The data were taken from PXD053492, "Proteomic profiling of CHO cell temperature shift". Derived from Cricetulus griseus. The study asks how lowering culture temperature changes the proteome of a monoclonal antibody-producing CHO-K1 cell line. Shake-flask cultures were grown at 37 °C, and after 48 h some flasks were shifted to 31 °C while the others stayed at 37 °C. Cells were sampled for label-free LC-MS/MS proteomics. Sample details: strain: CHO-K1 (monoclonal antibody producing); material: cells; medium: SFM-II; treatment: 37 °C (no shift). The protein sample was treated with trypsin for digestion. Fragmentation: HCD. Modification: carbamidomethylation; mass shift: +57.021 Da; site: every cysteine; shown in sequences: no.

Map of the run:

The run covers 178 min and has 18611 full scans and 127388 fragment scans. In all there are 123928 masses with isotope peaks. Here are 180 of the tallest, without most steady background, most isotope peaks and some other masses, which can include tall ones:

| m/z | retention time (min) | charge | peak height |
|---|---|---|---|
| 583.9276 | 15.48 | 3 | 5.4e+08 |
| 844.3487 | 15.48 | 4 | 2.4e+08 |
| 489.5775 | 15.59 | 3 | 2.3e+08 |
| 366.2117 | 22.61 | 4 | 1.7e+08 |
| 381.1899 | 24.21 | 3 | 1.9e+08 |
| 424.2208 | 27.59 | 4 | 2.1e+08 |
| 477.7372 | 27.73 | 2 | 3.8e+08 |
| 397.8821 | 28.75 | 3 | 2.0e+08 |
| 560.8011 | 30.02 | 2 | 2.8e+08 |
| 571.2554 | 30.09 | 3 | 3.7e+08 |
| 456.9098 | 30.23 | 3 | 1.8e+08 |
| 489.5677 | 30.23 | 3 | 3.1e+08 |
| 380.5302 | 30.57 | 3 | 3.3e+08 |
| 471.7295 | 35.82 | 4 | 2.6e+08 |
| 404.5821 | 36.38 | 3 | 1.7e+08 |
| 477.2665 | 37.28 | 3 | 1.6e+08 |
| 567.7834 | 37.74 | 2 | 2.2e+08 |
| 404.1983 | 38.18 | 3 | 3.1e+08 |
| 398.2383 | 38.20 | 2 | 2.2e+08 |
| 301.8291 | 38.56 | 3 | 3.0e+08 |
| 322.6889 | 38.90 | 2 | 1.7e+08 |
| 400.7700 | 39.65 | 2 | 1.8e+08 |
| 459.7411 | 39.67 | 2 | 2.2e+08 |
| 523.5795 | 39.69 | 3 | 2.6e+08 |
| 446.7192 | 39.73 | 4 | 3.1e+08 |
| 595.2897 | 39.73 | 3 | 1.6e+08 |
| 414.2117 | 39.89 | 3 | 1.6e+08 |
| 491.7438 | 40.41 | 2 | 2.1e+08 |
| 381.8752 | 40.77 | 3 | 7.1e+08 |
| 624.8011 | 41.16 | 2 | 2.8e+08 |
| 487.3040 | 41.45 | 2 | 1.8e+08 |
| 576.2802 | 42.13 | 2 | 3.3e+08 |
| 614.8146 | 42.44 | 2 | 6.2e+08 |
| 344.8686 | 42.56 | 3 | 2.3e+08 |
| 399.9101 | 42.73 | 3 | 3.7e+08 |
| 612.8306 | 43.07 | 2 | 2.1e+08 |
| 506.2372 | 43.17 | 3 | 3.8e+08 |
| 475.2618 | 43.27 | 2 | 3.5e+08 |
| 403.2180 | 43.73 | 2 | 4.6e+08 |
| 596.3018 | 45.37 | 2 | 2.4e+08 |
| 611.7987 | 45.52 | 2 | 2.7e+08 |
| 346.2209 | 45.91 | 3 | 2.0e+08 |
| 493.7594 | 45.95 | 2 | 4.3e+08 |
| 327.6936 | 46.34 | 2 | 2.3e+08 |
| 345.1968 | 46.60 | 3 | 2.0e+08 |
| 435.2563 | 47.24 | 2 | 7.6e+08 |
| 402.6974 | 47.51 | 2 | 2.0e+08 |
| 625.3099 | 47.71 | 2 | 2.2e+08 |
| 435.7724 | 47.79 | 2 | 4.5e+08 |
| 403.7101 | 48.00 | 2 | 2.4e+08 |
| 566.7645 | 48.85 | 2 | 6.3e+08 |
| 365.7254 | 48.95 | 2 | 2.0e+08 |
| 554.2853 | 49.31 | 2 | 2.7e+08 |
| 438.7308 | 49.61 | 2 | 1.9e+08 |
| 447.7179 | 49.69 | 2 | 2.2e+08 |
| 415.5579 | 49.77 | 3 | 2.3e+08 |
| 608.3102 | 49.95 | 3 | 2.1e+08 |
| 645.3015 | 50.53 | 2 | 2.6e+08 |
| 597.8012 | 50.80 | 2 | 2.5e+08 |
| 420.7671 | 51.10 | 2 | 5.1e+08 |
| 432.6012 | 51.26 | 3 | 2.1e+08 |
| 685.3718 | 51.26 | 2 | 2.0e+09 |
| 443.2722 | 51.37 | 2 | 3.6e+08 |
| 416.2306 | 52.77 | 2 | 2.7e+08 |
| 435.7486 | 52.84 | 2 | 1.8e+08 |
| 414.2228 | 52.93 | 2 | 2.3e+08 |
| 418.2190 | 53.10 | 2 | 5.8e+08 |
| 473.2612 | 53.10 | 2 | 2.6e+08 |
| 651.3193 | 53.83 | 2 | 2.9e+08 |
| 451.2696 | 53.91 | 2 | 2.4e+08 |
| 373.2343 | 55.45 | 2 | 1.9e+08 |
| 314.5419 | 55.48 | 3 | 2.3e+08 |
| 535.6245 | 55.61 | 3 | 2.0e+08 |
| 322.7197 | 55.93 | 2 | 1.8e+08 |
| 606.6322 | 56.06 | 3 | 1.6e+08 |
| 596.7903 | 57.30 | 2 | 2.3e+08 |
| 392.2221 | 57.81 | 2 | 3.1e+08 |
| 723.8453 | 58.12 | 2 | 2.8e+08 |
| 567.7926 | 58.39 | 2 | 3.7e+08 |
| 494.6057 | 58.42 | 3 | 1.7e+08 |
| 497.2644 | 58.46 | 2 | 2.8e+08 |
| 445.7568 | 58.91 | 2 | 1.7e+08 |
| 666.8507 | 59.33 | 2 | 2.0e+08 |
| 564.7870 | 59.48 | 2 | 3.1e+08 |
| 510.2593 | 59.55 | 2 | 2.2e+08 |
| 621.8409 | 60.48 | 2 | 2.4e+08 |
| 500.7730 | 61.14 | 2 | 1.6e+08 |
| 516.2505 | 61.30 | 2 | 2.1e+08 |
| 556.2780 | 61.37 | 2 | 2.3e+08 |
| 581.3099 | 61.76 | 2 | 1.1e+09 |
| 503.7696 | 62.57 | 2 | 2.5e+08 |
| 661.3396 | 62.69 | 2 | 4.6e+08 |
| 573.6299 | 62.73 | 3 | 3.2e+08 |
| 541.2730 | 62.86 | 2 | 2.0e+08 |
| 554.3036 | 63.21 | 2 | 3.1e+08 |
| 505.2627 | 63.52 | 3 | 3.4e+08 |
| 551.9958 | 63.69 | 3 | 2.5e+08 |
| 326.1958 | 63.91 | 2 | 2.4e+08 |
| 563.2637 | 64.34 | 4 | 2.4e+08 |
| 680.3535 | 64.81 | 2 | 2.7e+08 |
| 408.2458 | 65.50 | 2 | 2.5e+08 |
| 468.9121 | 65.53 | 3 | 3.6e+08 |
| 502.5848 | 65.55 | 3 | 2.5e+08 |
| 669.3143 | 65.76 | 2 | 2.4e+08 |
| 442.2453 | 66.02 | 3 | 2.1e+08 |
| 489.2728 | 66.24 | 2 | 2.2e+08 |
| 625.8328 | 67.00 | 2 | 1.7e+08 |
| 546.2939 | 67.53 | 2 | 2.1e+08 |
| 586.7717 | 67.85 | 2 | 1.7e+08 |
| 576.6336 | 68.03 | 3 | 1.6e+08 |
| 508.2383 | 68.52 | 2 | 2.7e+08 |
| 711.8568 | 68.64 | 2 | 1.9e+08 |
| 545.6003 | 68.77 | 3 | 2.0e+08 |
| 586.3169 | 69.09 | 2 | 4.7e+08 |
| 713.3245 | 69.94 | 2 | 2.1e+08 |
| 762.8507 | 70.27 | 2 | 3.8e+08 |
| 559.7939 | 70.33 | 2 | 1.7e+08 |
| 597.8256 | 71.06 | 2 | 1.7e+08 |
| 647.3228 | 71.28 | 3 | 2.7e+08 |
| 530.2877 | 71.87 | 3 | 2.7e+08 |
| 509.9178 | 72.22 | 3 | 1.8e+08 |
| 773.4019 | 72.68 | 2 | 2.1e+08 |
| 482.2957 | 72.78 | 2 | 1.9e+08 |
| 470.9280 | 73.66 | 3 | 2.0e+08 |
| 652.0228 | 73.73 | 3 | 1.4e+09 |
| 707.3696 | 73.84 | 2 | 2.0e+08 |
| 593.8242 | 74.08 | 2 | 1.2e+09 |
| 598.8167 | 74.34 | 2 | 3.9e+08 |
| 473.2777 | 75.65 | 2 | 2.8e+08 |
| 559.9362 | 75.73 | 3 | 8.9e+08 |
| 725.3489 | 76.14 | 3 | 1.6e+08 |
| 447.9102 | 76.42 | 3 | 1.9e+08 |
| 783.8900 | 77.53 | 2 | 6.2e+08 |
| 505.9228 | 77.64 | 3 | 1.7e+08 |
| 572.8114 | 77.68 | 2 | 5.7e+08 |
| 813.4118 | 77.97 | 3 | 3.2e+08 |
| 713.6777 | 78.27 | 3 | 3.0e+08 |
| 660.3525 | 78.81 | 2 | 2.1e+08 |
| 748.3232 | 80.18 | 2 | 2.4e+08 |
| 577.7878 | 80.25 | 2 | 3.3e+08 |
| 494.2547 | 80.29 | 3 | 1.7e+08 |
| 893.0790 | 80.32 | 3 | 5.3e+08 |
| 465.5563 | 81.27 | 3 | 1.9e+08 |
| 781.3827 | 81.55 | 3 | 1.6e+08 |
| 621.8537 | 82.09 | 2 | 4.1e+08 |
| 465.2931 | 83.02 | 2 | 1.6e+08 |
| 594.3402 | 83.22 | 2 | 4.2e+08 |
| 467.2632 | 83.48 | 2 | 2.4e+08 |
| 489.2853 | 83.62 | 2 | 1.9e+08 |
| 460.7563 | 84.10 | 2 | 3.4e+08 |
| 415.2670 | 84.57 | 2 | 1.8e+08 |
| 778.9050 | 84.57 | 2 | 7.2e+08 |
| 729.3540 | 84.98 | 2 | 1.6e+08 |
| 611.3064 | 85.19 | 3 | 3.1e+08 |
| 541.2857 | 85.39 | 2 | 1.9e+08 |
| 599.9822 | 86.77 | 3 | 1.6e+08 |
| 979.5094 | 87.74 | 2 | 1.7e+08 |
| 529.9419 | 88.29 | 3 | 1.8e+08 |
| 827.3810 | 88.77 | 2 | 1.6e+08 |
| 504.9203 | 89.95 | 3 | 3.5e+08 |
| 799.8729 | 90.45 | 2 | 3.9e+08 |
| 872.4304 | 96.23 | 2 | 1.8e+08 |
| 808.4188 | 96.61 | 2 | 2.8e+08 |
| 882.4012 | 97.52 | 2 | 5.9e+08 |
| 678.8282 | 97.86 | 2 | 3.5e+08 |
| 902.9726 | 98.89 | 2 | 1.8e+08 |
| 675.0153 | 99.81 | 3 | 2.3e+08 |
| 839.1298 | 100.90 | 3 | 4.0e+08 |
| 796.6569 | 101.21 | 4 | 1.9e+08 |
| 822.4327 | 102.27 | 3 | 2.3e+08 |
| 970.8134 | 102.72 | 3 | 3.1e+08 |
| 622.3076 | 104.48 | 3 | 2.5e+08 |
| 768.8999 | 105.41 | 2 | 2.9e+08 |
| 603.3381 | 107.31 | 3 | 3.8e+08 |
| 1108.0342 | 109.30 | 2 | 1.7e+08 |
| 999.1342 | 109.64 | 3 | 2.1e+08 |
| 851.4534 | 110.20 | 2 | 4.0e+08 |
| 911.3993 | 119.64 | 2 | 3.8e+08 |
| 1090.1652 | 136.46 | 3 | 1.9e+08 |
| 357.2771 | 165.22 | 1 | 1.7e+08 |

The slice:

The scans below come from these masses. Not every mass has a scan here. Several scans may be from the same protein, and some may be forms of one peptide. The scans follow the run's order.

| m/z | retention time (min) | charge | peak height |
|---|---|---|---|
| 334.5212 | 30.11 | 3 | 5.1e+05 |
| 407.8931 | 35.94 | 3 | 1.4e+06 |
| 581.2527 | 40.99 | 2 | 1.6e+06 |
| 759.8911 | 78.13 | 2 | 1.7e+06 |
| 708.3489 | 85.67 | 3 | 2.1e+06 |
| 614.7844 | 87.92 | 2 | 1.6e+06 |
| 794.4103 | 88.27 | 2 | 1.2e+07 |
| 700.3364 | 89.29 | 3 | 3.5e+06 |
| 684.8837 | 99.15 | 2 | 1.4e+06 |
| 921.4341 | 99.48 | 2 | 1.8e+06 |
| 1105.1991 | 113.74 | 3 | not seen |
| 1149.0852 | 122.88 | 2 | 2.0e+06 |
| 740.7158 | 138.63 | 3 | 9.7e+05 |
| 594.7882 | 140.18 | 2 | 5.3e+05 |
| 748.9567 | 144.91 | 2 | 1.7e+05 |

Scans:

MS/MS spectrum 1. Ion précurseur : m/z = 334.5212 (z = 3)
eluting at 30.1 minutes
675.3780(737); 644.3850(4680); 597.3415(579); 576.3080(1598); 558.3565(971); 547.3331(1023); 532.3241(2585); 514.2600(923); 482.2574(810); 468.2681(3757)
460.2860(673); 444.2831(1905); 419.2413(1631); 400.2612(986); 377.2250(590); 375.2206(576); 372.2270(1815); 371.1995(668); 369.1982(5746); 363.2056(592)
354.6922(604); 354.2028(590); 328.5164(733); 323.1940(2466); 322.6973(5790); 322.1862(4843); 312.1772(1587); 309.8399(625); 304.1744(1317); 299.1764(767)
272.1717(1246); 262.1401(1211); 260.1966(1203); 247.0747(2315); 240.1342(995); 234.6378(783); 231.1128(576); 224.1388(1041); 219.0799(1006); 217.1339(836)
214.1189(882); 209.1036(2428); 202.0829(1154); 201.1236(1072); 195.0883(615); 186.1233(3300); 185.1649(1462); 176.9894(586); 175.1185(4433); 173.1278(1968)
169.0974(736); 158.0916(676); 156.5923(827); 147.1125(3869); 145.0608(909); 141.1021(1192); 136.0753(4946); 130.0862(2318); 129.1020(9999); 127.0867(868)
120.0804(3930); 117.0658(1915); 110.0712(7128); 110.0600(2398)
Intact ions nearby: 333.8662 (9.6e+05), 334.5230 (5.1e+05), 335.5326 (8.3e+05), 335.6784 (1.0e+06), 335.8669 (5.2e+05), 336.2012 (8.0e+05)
Peaks accounted for: [(175.1185, "y1 +R"), (272.1717, "y2 +P"), (400.2612, "y3 +K"), (547.3331, "y4 +F"), (644.3850, "y5 +P"), (322.6973, "y5++"), (372.2270, "y6++ +V"), (145.0608, "b2 +GS"), (158.0916, "y1-NH3"), (117.0658, "a2"), (231.1128, "a3"), (328.5164, "precursor-H2O+++"), (120.0804, "Imm-F")]
Candidate: GSNVPFKPR
ID confidence: very high
Protein: General transcription factor II-I (Gtf2i, A0A9J7JN83)

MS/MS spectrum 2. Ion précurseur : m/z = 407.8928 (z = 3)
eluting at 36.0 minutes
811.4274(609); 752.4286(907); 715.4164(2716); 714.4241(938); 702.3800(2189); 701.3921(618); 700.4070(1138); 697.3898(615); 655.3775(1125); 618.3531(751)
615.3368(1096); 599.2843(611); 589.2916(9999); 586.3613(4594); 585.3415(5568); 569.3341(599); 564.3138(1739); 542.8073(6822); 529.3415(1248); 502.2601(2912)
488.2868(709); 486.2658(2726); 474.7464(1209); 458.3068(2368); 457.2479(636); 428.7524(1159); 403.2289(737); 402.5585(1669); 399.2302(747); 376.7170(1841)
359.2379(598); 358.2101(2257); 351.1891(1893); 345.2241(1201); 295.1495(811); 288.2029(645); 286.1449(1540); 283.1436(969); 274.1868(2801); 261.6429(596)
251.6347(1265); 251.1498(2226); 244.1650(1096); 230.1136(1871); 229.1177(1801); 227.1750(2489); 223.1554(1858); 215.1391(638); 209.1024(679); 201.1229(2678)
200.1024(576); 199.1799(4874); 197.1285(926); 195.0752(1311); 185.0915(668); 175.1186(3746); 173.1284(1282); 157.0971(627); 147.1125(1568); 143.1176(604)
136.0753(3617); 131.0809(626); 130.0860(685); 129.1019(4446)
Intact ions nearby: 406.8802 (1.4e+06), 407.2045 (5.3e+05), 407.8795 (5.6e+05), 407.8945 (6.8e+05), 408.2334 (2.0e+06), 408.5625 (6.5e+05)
Peaks accounted for: [(175.1186, "y1 +R"), (274.1868, "y2 +V"), (403.2289, "y3 +E"), (428.7524, "y7++"), (486.2658, "y8++ +D"), (542.8073, "y9++ +L"), (251.1498, "b2 +HL"), (261.6429, "b4++ +DR"), (474.7464, "b8++"), (223.1554, "a2")]
Candidate: HLDRPSIEVR
ID confidence: very high
Protein: Transcription elongation factor A (SII) N-terminal and central domain containing 2 (Tceanc2, G3GTM0)
Likely interfering peptide: VGQAVALR, 2+, precursor 407.25. Ions: b2 157.0971, y2 288.2029, y3 359.2379, y4 458.3068, y5 529.3415, y7 714.4241

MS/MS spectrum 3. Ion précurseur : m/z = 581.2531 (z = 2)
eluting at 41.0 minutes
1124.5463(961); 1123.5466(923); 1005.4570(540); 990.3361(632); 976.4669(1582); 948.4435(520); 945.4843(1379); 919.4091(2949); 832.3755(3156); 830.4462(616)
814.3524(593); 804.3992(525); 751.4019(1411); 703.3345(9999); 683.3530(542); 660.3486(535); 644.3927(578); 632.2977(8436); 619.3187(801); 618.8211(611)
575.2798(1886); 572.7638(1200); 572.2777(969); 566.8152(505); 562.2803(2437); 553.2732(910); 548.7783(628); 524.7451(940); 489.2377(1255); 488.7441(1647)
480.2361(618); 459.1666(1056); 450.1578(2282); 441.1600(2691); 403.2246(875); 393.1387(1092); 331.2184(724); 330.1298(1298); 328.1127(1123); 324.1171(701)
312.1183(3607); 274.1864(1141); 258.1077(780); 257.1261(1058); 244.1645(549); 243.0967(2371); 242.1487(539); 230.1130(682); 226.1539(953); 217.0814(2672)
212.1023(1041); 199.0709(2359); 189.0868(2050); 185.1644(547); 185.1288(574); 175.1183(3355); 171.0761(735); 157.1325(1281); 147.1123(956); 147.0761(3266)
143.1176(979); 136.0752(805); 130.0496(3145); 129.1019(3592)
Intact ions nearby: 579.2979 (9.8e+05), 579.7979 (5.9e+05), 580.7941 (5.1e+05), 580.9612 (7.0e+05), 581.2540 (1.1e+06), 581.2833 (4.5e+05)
Peaks accounted for: [(175.1183, "y1 +R"), (274.1864, "y2 +V"), (403.2246, "y3 +E"), (575.2798, "y5 +GD"), (632.2977, "y6 +G"), (703.3345, "y7 +A"), (832.3755, "y8 +E"), (919.4091, "y9 +S"), (243.0967, "b2 +[Acetyl]-AE"), (330.1298, "b3 +S"), (459.1666, "b4 +E"), (312.1183, "b3-H2O"), (441.1600, "b4-H2O"), (189.0868, "int. ES-CO"), (199.0709, "int. ES-H2O"), (217.0814, "int. ES"), (258.1077, "int. EAG")]
Candidate: [Acetyl]-AESEAGGDEVR
ID confidence: very high
Protein: Glycerol-3-phosphate phosphatase (Pgp, A0A3L7HAL2)

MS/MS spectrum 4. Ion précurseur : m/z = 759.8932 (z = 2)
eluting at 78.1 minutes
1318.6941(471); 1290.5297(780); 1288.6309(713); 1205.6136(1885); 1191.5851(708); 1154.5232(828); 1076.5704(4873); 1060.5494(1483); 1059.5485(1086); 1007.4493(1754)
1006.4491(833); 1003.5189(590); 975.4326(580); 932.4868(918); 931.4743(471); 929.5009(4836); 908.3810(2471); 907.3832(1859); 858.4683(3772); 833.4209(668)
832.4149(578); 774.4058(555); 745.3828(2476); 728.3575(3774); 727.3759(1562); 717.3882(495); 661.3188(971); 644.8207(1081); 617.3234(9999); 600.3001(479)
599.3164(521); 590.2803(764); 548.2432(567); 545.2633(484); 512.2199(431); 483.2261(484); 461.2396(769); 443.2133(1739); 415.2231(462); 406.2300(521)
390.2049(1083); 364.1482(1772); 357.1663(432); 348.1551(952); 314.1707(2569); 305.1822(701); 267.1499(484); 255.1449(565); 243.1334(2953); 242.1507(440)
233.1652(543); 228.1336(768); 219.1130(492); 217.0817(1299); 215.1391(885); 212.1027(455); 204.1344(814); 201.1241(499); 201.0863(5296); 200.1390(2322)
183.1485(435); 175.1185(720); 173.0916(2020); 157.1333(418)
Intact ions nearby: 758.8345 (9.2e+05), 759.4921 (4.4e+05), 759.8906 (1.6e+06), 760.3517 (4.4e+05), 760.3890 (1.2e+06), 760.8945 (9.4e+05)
Peaks accounted for: [(204.1344, "y2 +GK"), (305.1822, "y3 +T"), (406.2300, "y4 +T"), (617.3234, "y6 +PN"), (745.3828, "y7 +Q"), (858.4683, "y8 +I"), (929.5009, "y9 +A"), (1076.5704, "y10 +F"), (1205.6136, "y11 +E"), (1318.6941, "y12 +L"), (201.0863, "b2 +AE"), (314.1707, "b3 +L"), (443.2133, "b4 +E"), (590.2803, "b5 +F"), (661.3188, "b6 +A"), (774.4058, "b7 +I"), (599.3164, "y6-H2O"), (600.3001, "y6-NH3"), (727.3759, "y7-H2O"), (728.3575, "y7-NH3"), (1059.5485, "y10-NH3"), (173.0916, "a2"), (212.1027, "int. PN"), (215.1391, "int. EL-CO"), (219.1130, "int. FA"), (242.1507, "int. IQ"), (243.1334, "int. EL"), (348.1551, "int. EFA"), (390.2049, "int. LEF"), (461.2396, "int. LEFA")]
Candidate: AELEFAIQPNTTGK
ID confidence: very high
Protein: Moesin (Msn, A0A8C2N5H4)

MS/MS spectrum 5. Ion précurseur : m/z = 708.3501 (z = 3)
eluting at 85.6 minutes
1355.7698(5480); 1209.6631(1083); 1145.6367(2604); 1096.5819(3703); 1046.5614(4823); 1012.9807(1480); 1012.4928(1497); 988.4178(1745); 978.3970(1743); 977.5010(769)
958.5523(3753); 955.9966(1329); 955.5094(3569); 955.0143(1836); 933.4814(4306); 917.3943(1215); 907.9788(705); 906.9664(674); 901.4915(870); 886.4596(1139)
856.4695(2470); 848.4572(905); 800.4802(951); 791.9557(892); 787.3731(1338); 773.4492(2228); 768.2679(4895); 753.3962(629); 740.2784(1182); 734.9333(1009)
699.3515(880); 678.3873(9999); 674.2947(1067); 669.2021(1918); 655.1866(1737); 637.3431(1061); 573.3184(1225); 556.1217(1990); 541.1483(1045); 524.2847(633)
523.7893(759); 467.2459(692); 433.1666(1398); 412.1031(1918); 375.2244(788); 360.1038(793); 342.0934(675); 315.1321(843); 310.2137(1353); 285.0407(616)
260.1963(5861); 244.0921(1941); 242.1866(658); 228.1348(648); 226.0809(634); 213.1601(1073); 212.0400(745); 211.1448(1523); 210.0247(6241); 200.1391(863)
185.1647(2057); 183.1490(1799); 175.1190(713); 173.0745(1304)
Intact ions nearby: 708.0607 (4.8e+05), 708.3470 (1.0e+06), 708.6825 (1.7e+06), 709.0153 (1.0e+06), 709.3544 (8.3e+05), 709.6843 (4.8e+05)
Peaks accounted for: nothing assigned
Candidate: not identified

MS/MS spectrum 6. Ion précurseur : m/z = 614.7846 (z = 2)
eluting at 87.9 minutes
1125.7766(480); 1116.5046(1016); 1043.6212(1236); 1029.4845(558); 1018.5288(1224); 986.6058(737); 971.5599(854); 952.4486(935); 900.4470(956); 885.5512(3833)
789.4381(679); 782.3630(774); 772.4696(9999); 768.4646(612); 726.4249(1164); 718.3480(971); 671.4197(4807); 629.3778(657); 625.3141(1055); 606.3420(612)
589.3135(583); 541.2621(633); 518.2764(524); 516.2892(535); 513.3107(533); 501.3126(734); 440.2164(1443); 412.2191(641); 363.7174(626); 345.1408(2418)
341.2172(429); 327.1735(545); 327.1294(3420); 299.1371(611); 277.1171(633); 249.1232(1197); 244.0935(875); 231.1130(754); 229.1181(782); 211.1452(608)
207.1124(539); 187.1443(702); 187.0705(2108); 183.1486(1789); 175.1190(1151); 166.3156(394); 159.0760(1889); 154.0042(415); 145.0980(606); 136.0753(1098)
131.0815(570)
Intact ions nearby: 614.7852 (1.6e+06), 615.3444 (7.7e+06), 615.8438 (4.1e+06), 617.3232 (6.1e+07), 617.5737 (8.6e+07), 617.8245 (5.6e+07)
Peaks accounted for: [(518.2764, "y4"), (589.3135, "y5 +A"), (718.3480, "y6 +E"), (952.4486, "y8 +SF"), (277.1171, "b2 +EF"), (541.2621, "y9-H2O++"), (249.1232, "a2")]
Candidate: EFSFEAWNAK
ID confidence: moderate
Protein: General transcription factor II-I (Gtf2i, A0A9J7JN83), if the peptide is right
Likely interfering peptide: DAGTITGLNVLR, 2+, precursor 615.35. Ions: y1 175.1190, b2 187.0705, b3 244.0935, b4 345.1408, y4 501.3126, y6 671.4197, y7 772.4696, y8 885.5512, y10 1043.6212

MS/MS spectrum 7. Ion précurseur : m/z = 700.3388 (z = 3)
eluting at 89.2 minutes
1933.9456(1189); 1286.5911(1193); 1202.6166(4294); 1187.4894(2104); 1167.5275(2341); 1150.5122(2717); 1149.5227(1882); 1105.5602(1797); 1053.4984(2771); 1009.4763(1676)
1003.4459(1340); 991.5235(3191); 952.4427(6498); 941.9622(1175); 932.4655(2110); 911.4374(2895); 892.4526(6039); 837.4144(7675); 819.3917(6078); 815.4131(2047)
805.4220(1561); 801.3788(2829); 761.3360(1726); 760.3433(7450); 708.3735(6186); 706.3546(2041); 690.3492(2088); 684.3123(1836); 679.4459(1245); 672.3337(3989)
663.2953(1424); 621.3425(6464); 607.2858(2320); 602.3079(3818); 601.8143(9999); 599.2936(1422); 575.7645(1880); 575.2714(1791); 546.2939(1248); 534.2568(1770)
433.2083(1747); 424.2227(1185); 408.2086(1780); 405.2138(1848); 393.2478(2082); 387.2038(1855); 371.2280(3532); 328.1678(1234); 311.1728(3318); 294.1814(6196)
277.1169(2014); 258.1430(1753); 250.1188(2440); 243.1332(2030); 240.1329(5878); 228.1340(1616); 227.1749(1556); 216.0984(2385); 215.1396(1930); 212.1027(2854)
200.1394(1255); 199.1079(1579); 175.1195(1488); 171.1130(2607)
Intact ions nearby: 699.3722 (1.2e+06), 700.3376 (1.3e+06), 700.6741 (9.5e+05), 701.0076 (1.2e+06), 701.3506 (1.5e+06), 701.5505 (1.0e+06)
Peaks accounted for: [(294.1814, "y2 +FK"), (393.2478, "y3 +V"), (621.3425, "y5 +PM"), (311.1728, "y5++"), (708.3735, "y6 +S"), (837.4144, "y7 +E"), (952.4427, "y8 +D"), (1053.4984, "y9 +T"), (1167.5275, "y10 +N"), (258.1430, "b2 +EK"), (405.2138, "b3 +F"), (534.2568, "b4 +E"), (690.3492, "b6 +GV"), (819.3917, "b7 +E"), (932.4655, "b8 +L"), (1149.5227, "y10-H2O"), (1150.5122, "y10-NH3"), (575.2714, "y10-H2O++"), (575.7645, "y10-NH3++"), (240.1329, "b2-H2O"), (387.2038, "b3-H2O"), (672.3337, "b6-H2O"), (801.3788, "b7-H2O"), (200.1394, "int. LN-CO"), (215.1396, "int. EL-CO"), (216.0984, "int. NT"), (228.1340, "int. LN"), (243.1332, "int. EL"), (277.1169, "int. FE"), (328.1678, "int. PMV"), (433.2083, "int. FEGV")]
Candidate: EKFEGVELNTDESPMVFK
ID confidence: very high
Protein: Rho-associated protein kinase 1 (H671_2g6399, A0A061IHR2)

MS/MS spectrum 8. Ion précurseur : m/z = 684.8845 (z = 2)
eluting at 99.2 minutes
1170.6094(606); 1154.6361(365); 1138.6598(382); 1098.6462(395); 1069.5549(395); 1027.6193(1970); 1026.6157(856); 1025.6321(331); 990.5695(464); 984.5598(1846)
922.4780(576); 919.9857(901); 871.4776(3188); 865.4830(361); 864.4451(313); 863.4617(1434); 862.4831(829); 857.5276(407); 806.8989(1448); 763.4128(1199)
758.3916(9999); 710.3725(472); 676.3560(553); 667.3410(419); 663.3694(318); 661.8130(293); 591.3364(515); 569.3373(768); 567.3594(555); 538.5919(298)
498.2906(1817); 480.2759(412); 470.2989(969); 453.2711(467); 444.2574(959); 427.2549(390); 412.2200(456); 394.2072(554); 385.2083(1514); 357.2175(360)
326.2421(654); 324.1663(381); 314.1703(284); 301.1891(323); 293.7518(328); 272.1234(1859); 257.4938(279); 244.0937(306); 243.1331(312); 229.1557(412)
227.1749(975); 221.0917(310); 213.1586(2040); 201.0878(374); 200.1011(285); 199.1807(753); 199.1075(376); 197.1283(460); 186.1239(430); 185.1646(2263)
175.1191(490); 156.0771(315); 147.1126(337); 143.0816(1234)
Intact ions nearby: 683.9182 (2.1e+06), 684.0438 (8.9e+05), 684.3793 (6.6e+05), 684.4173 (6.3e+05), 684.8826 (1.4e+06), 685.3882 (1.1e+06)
Peaks accounted for: [(175.1191, "y1 +R"), (758.3916, "y7"), (871.4776, "y8 +L"), (984.5598, "y9 +L"), (143.0816, "b2 +AA"), (272.1234, "b3 +E"), (385.2083, "b4 +L"), (498.2906, "b5 +L"), (480.2759, "b5-H2O"), (990.5695, "b11-H2O"), (470.2989, "a5"), (199.1807, "int. LL-CO"), (201.0878, "int. AE"), (227.1749, "int. LL"), (243.1331, "int. EL"), (314.1703, "int. AEL"), (427.2549, "int. AELL")]
Candidate: AAELLLPAASAWR
ID confidence: very high
Protein: Queuosine 5'-phosphate N-glycosylase/hydrolase (Qng1, A0A8C2LXT0)

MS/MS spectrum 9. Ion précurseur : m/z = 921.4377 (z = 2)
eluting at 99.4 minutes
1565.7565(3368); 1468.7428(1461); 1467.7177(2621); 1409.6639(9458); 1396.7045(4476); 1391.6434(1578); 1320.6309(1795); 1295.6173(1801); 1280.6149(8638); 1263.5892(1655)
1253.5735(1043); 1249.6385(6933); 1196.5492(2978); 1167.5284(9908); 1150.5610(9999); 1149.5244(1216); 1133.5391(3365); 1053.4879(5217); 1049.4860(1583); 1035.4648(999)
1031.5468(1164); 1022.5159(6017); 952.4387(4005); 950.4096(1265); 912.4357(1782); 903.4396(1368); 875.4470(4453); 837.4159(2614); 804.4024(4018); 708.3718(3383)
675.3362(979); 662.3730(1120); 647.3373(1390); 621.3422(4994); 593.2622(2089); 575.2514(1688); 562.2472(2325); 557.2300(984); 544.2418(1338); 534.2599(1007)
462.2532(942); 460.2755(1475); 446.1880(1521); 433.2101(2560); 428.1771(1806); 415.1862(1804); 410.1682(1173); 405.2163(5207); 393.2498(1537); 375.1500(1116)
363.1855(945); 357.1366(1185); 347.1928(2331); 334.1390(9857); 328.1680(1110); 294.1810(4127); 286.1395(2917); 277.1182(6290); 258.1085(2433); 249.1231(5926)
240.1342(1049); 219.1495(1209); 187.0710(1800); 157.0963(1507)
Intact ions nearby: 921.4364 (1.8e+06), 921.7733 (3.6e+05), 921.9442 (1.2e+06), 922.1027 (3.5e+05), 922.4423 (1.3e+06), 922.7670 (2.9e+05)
Relative to scan 7, the neutral mass is about 257.13 Da lighter. Recurring here: scan 7's y2, y3, y5, y6, y7, y8, y9 and y10. Moved by the same mass: scan 7's b4 to 277.1182 (b2 here), b6 to 433.2101 (b4 here), b7 to 562.2472 (b5 here), b8 to 675.3362 (b6 here).
Peaks accounted for: [(294.1810, "y2 +FK"), (393.2498, "y3 +V"), (621.3422, "y5 +PM"), (708.3718, "y6 +S"), (837.4159, "y7 +E"), (952.4387, "y8 +D"), (1053.4879, "y9 +T"), (1167.5284, "y10 +N"), (1280.6149, "y11 +L"), (1409.6639, "y12 +E"), (1565.7565, "y14 +GV"), (277.1182, "b2 +FE"), (334.1390, "b3 +G"), (433.2101, "b4 +V"), (562.2472, "b5 +E"), (675.3362, "b6 +L"), (1035.4648, "y9-H2O"), (1149.5244, "y10-H2O"), (1263.5892, "y11-NH3"), (1391.6434, "y12-H2O"), (544.2418, "b5-H2O"), (249.1231, "a2"), (647.3373, "a6"), (912.4357, "precursor-H2O++"), (157.0963, "int. GV"), (187.0710, "int. EG"), (286.1395, "int. EGV"), (328.1680, "int. PMV")]
Candidate: FEGVELNTDESPMVFK
ID confidence: high
Protein: Rho-associated protein kinase 1 (H671_2g6399, A0A061IHR2)
Likely interfering peptide: STGEAFVQFASQEIAEK, 2+, precursor 921.45. Ions: y3 347.1928, b4 375.1500, b5 446.1880, y4 460.2755, y8 875.4470, y9 1022.5159, y11 1249.6385, b12 1253.5735, y12 1396.7045

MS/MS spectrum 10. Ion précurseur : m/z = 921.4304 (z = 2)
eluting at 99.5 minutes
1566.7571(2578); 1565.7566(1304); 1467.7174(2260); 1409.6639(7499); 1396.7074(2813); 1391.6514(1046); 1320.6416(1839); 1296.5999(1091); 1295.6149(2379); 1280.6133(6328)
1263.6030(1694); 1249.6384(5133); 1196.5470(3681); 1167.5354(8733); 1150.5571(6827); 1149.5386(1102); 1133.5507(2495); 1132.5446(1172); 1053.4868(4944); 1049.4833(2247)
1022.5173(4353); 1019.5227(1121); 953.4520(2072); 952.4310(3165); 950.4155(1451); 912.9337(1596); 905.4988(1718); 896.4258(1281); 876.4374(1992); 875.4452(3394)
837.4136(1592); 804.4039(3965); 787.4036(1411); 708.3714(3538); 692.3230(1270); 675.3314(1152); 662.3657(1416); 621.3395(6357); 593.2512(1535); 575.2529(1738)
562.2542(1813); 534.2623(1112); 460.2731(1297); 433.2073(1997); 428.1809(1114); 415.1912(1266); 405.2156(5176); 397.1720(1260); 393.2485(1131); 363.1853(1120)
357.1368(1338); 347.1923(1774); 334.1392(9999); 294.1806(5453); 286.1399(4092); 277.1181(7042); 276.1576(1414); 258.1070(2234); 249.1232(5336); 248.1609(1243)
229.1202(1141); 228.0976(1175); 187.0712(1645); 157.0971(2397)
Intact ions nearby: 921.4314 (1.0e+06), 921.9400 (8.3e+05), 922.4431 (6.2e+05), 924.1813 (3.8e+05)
The same precursor as scan 9 and at about the same time. The peaks in common include that scan's y6, y7, y8, y9, y10, y11, y12 and y14.
Peaks accounted for: [(294.1806, "y2 +FK"), (393.2485, "y3 +V"), (621.3395, "y5 +PM"), (708.3714, "y6 +S"), (837.4136, "y7 +E"), (952.4310, "y8 +D"), (1053.4868, "y9 +T"), (1167.5354, "y10 +N"), (1280.6133, "y11 +L"), (1409.6639, "y12 +E"), (1565.7566, "y14 +GV"), (277.1181, "b2 +FE"), (334.1392, "b3 +G"), (433.2073, "b4 +V"), (562.2542, "b5 +E"), (675.3314, "b6 +L"), (1149.5386, "y10-H2O"), (1263.6030, "y11-NH3"), (1391.6514, "y12-H2O"), (415.1912, "b4-H2O"), (249.1232, "a2"), (405.2156, "a4"), (912.9337, "precursor-NH3++"), (157.0971, "int. GV"), (187.0712, "int. EG"), (286.1399, "int. EGV")]
Candidate: FEGVELNTDESPMVFK
ID confidence: very high
Protein: Rho-associated protein kinase 1 (H671_2g6399, A0A061IHR2)
Likely interfering peptide: STGEAFVQFASQEIAEK, 2+, precursor 921.45. Ions: y3 347.1923, y4 460.2731, b6 593.2512, b7 692.3230, y7 804.4039, y8 875.4452, y9 1022.5173, y11 1249.6384, y12 1396.7074

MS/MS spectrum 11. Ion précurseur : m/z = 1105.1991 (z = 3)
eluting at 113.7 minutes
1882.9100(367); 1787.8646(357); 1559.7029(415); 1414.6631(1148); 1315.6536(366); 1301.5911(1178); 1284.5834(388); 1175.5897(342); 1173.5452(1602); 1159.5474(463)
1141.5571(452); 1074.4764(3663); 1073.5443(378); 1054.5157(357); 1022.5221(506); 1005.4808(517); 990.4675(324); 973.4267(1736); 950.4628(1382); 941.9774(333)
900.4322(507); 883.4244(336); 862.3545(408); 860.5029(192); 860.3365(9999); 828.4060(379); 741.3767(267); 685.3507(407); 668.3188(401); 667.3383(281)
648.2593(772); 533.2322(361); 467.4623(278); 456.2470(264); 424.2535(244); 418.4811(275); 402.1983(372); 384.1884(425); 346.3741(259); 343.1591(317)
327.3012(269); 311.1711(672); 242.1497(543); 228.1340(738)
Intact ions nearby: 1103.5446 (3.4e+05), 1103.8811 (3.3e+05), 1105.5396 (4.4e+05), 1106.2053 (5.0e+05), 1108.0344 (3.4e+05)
Peaks accounted for: [(533.2322, "y4"), (648.2593, "y5 +D"), (860.3365, "y7 +PD"), (973.4267, "y8 +I"), (1074.4764, "y9 +T"), (1173.5452, "y10 +V"), (1301.5911, "y11 +Q"), (1414.6631, "y12 +I"), (228.1340, "b2 +IN"), (402.1983, "b4 +SS"), (685.3507, "b7 +PSV"), (900.4322, "b9 +NT"), (1159.5474, "b12 +TAS"), (1315.6536, "b14 +GV"), (1559.7029, "b16 +ED"), (1284.5834, "y11-NH3"), (384.1884, "b4-H2O"), (667.3383, "b7-H2O"), (668.3188, "b7-NH3"), (883.4244, "b9-NH3"), (1054.5157, "b11-H2O"), (1141.5571, "b12-H2O"), (1882.9100, "b19-NH3"), (242.1497, "int. IQ"), (343.1591, "int. DLN"), (456.2470, "int. DLNI")]
Candidate: INSSPSVNTTASGVEDLNIIQVTIPDDDNER
ID confidence: very high
Protein: General transcription factor II-I (Gtf2i, A0A9J7JN83)

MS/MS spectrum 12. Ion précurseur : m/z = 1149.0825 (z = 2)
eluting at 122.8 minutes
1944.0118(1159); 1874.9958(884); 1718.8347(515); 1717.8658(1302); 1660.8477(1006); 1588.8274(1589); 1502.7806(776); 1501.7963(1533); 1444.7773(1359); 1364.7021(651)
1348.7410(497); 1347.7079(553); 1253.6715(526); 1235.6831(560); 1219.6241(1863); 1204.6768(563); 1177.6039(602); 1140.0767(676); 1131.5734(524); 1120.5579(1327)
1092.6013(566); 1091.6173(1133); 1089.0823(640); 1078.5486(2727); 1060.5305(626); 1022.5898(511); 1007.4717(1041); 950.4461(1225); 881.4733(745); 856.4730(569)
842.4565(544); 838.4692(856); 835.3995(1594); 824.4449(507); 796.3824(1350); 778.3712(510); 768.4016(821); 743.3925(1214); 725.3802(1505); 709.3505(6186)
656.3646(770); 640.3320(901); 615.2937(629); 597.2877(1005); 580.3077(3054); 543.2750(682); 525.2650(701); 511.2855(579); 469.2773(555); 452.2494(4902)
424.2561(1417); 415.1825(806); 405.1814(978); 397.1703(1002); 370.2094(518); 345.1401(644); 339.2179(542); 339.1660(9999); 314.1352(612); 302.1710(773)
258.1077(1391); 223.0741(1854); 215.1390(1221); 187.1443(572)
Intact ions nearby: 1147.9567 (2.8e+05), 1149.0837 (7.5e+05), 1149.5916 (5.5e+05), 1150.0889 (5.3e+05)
Peaks accounted for: nothing assigned
Candidate: unassigned

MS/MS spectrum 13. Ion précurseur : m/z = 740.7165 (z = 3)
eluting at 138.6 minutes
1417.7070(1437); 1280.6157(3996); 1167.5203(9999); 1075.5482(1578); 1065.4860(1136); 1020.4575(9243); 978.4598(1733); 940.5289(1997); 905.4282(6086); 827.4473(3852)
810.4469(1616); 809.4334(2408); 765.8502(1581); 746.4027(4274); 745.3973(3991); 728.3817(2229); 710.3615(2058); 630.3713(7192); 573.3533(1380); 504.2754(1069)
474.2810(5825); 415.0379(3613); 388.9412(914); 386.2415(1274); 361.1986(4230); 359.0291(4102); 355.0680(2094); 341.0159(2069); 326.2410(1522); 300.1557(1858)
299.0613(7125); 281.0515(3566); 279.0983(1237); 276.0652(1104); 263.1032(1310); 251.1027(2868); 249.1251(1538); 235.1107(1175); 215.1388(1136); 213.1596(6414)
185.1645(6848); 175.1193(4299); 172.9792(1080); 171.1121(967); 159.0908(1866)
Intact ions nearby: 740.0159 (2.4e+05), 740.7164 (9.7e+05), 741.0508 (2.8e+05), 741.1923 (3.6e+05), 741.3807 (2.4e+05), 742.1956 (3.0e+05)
Peaks accounted for: [(175.1193, "y1 +R"), (361.1986, "y2 +W"), (474.2810, "y3 +L"), (573.3533, "y4 +V"), (630.3713, "y5 +G"), (745.3973, "y6 +D"), (905.4282, "y7 +C"), (1020.4575, "y8 +D"), (1167.5203, "y9 +F"), (1280.6157, "y10 +L"), (213.1596, "b2 +VL"), (326.2410, "b3 +L"), (827.4473, "b8"), (940.5289, "b9 +L"), (728.3817, "y6-NH3"), (809.4334, "b8-H2O"), (185.1645, "a2"), (215.1388, "int. TL"), (263.1032, "int. FD"), (276.0652, "int. DC"), (300.1557, "int. LAD"), (159.0908, "Imm-W")]
Candidate: VLLADVDTLLFDCDGVLWR
ID confidence: very high
Protein: Glycerol-3-phosphate phosphatase (Pgp, A0A3L7HAL2)

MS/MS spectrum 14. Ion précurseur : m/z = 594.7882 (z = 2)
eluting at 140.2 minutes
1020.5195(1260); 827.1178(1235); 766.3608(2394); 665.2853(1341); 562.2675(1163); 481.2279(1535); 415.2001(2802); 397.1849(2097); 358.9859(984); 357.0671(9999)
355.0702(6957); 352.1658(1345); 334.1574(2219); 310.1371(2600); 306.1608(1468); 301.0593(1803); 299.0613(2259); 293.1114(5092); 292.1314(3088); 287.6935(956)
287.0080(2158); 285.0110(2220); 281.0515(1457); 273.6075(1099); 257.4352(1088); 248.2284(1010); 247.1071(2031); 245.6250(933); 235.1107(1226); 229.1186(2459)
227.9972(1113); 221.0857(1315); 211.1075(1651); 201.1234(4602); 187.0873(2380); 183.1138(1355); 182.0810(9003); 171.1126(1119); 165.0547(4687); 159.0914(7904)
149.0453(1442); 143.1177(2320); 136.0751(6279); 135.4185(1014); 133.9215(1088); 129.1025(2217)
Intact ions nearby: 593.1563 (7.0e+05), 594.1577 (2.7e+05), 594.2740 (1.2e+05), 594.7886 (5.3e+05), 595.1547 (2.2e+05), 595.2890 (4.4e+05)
Peaks accounted for: [(182.0810, "y1 +Y"), (310.1371, "y2 +Q"), (229.1186, "b2 +EV"), (415.2001, "b3 +W"), (562.2675, "b4 +F"), (766.3608, "b6 +FG"), (292.1314, "y2-H2O"), (293.1114, "y2-NH3"), (211.1075, "b2-H2O"), (397.1849, "b3-H2O"), (201.1234, "a2"), (143.1177, "int. GL-CO"), (171.1126, "int. GL"), (306.1608, "int. WF-CO"), (334.1574, "int. WF"), (352.1658, "int. FFG"), (481.2279, "int. WFF"), (136.0751, "Imm-Y"), (159.0914, "Imm-W")]
Candidate: EVWFFGLQY
ID confidence: very high
Protein: Moesin (Msn, A0A8C2N5H4)

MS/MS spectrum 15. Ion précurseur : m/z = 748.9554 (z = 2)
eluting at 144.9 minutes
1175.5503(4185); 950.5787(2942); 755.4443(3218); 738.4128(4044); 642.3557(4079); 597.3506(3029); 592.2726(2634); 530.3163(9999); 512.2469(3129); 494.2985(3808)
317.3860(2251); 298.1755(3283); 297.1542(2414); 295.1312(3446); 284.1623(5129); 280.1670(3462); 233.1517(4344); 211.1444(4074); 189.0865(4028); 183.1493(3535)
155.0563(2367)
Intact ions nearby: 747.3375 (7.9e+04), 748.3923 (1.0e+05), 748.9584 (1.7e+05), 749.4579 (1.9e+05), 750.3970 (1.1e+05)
Peaks accounted for: [(233.1517, "y2 +TL"), (530.3163, "y5 +PLS"), (642.3557, "b6"), (755.4443, "b7 +I"), (512.2469, "b5-NH3"), (738.4128, "b7-NH3"), (950.5787, "b9-NH3"), (280.1670, "int. PLS-H2O"), (298.1755, "int. PLS")]
Candidate: INGPFLIIVPLSTL
ID confidence: high
Protein: Transcription activator BRG1 isoform X5 (Smarca4, A0A9J7FUH4)

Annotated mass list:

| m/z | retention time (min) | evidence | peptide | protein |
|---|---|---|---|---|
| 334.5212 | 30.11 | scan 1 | GSNVPFKPR | Gtf2i |
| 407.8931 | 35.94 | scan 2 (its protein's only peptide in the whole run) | HLDRPSIEVR | Tceanc2 (rests on one peptide) |
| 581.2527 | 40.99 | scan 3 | [Acetyl]-AESEAGGDEVR | Pgp |
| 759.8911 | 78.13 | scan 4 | AELEFAIQPNTTGK | Msn |
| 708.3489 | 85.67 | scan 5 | unassigned | - |
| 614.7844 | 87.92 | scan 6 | EFSFEAWNAK (uncertain) | Gtf2i, if the peptide is right |
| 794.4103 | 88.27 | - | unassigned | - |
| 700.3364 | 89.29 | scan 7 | EKFEGVELNTDESPMVFK | Rho-associated protein kinase 1 (A0A061IHR2) |
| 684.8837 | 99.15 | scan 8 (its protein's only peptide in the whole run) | AAELLLPAASAWR | Qng1 (rests on one peptide) |
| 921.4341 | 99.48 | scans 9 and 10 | FEGVELNTDESPMVFK | Rho-associated protein kinase 1 (A0A061IHR2) |
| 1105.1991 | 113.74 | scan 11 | INSSPSVNTTASGVEDLNIIQVTIPDDDNER | Gtf2i |
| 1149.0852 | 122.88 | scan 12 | unassigned | - |
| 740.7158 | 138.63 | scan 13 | VLLADVDTLLFDCDGVLWR | Pgp |
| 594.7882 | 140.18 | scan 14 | EVWFFGLQY | Msn |
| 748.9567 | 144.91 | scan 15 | INGPFLIIVPLSTL | Smarca4 |

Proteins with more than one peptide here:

- Scans 1 and 11: 2 peptides of General transcription factor II-I (Gtf2i, A0A9J7JN83). These scans cover residues 710-718 and 829-859 of its 999 residues. Scan 6 may belong here too.
- Scans 3 and 13: 2 peptides of Glycerol-3-phosphate phosphatase (Pgp, A0A3L7HAL2). These scans cover residues 2-12 and 23-41 of its 321 residues.
- Scans 4 and 14: 2 peptides of Moesin (Msn, A0A8C2N5H4). These scans cover residues 14-27 and 41-49 of its 577 residues.
- Scans 7, 9 and 10: 2 peptides of Rho-associated protein kinase 1 (H671_2g6399, A0A061IHR2). These scans cover residues 1418-1435 of its 1898 residues.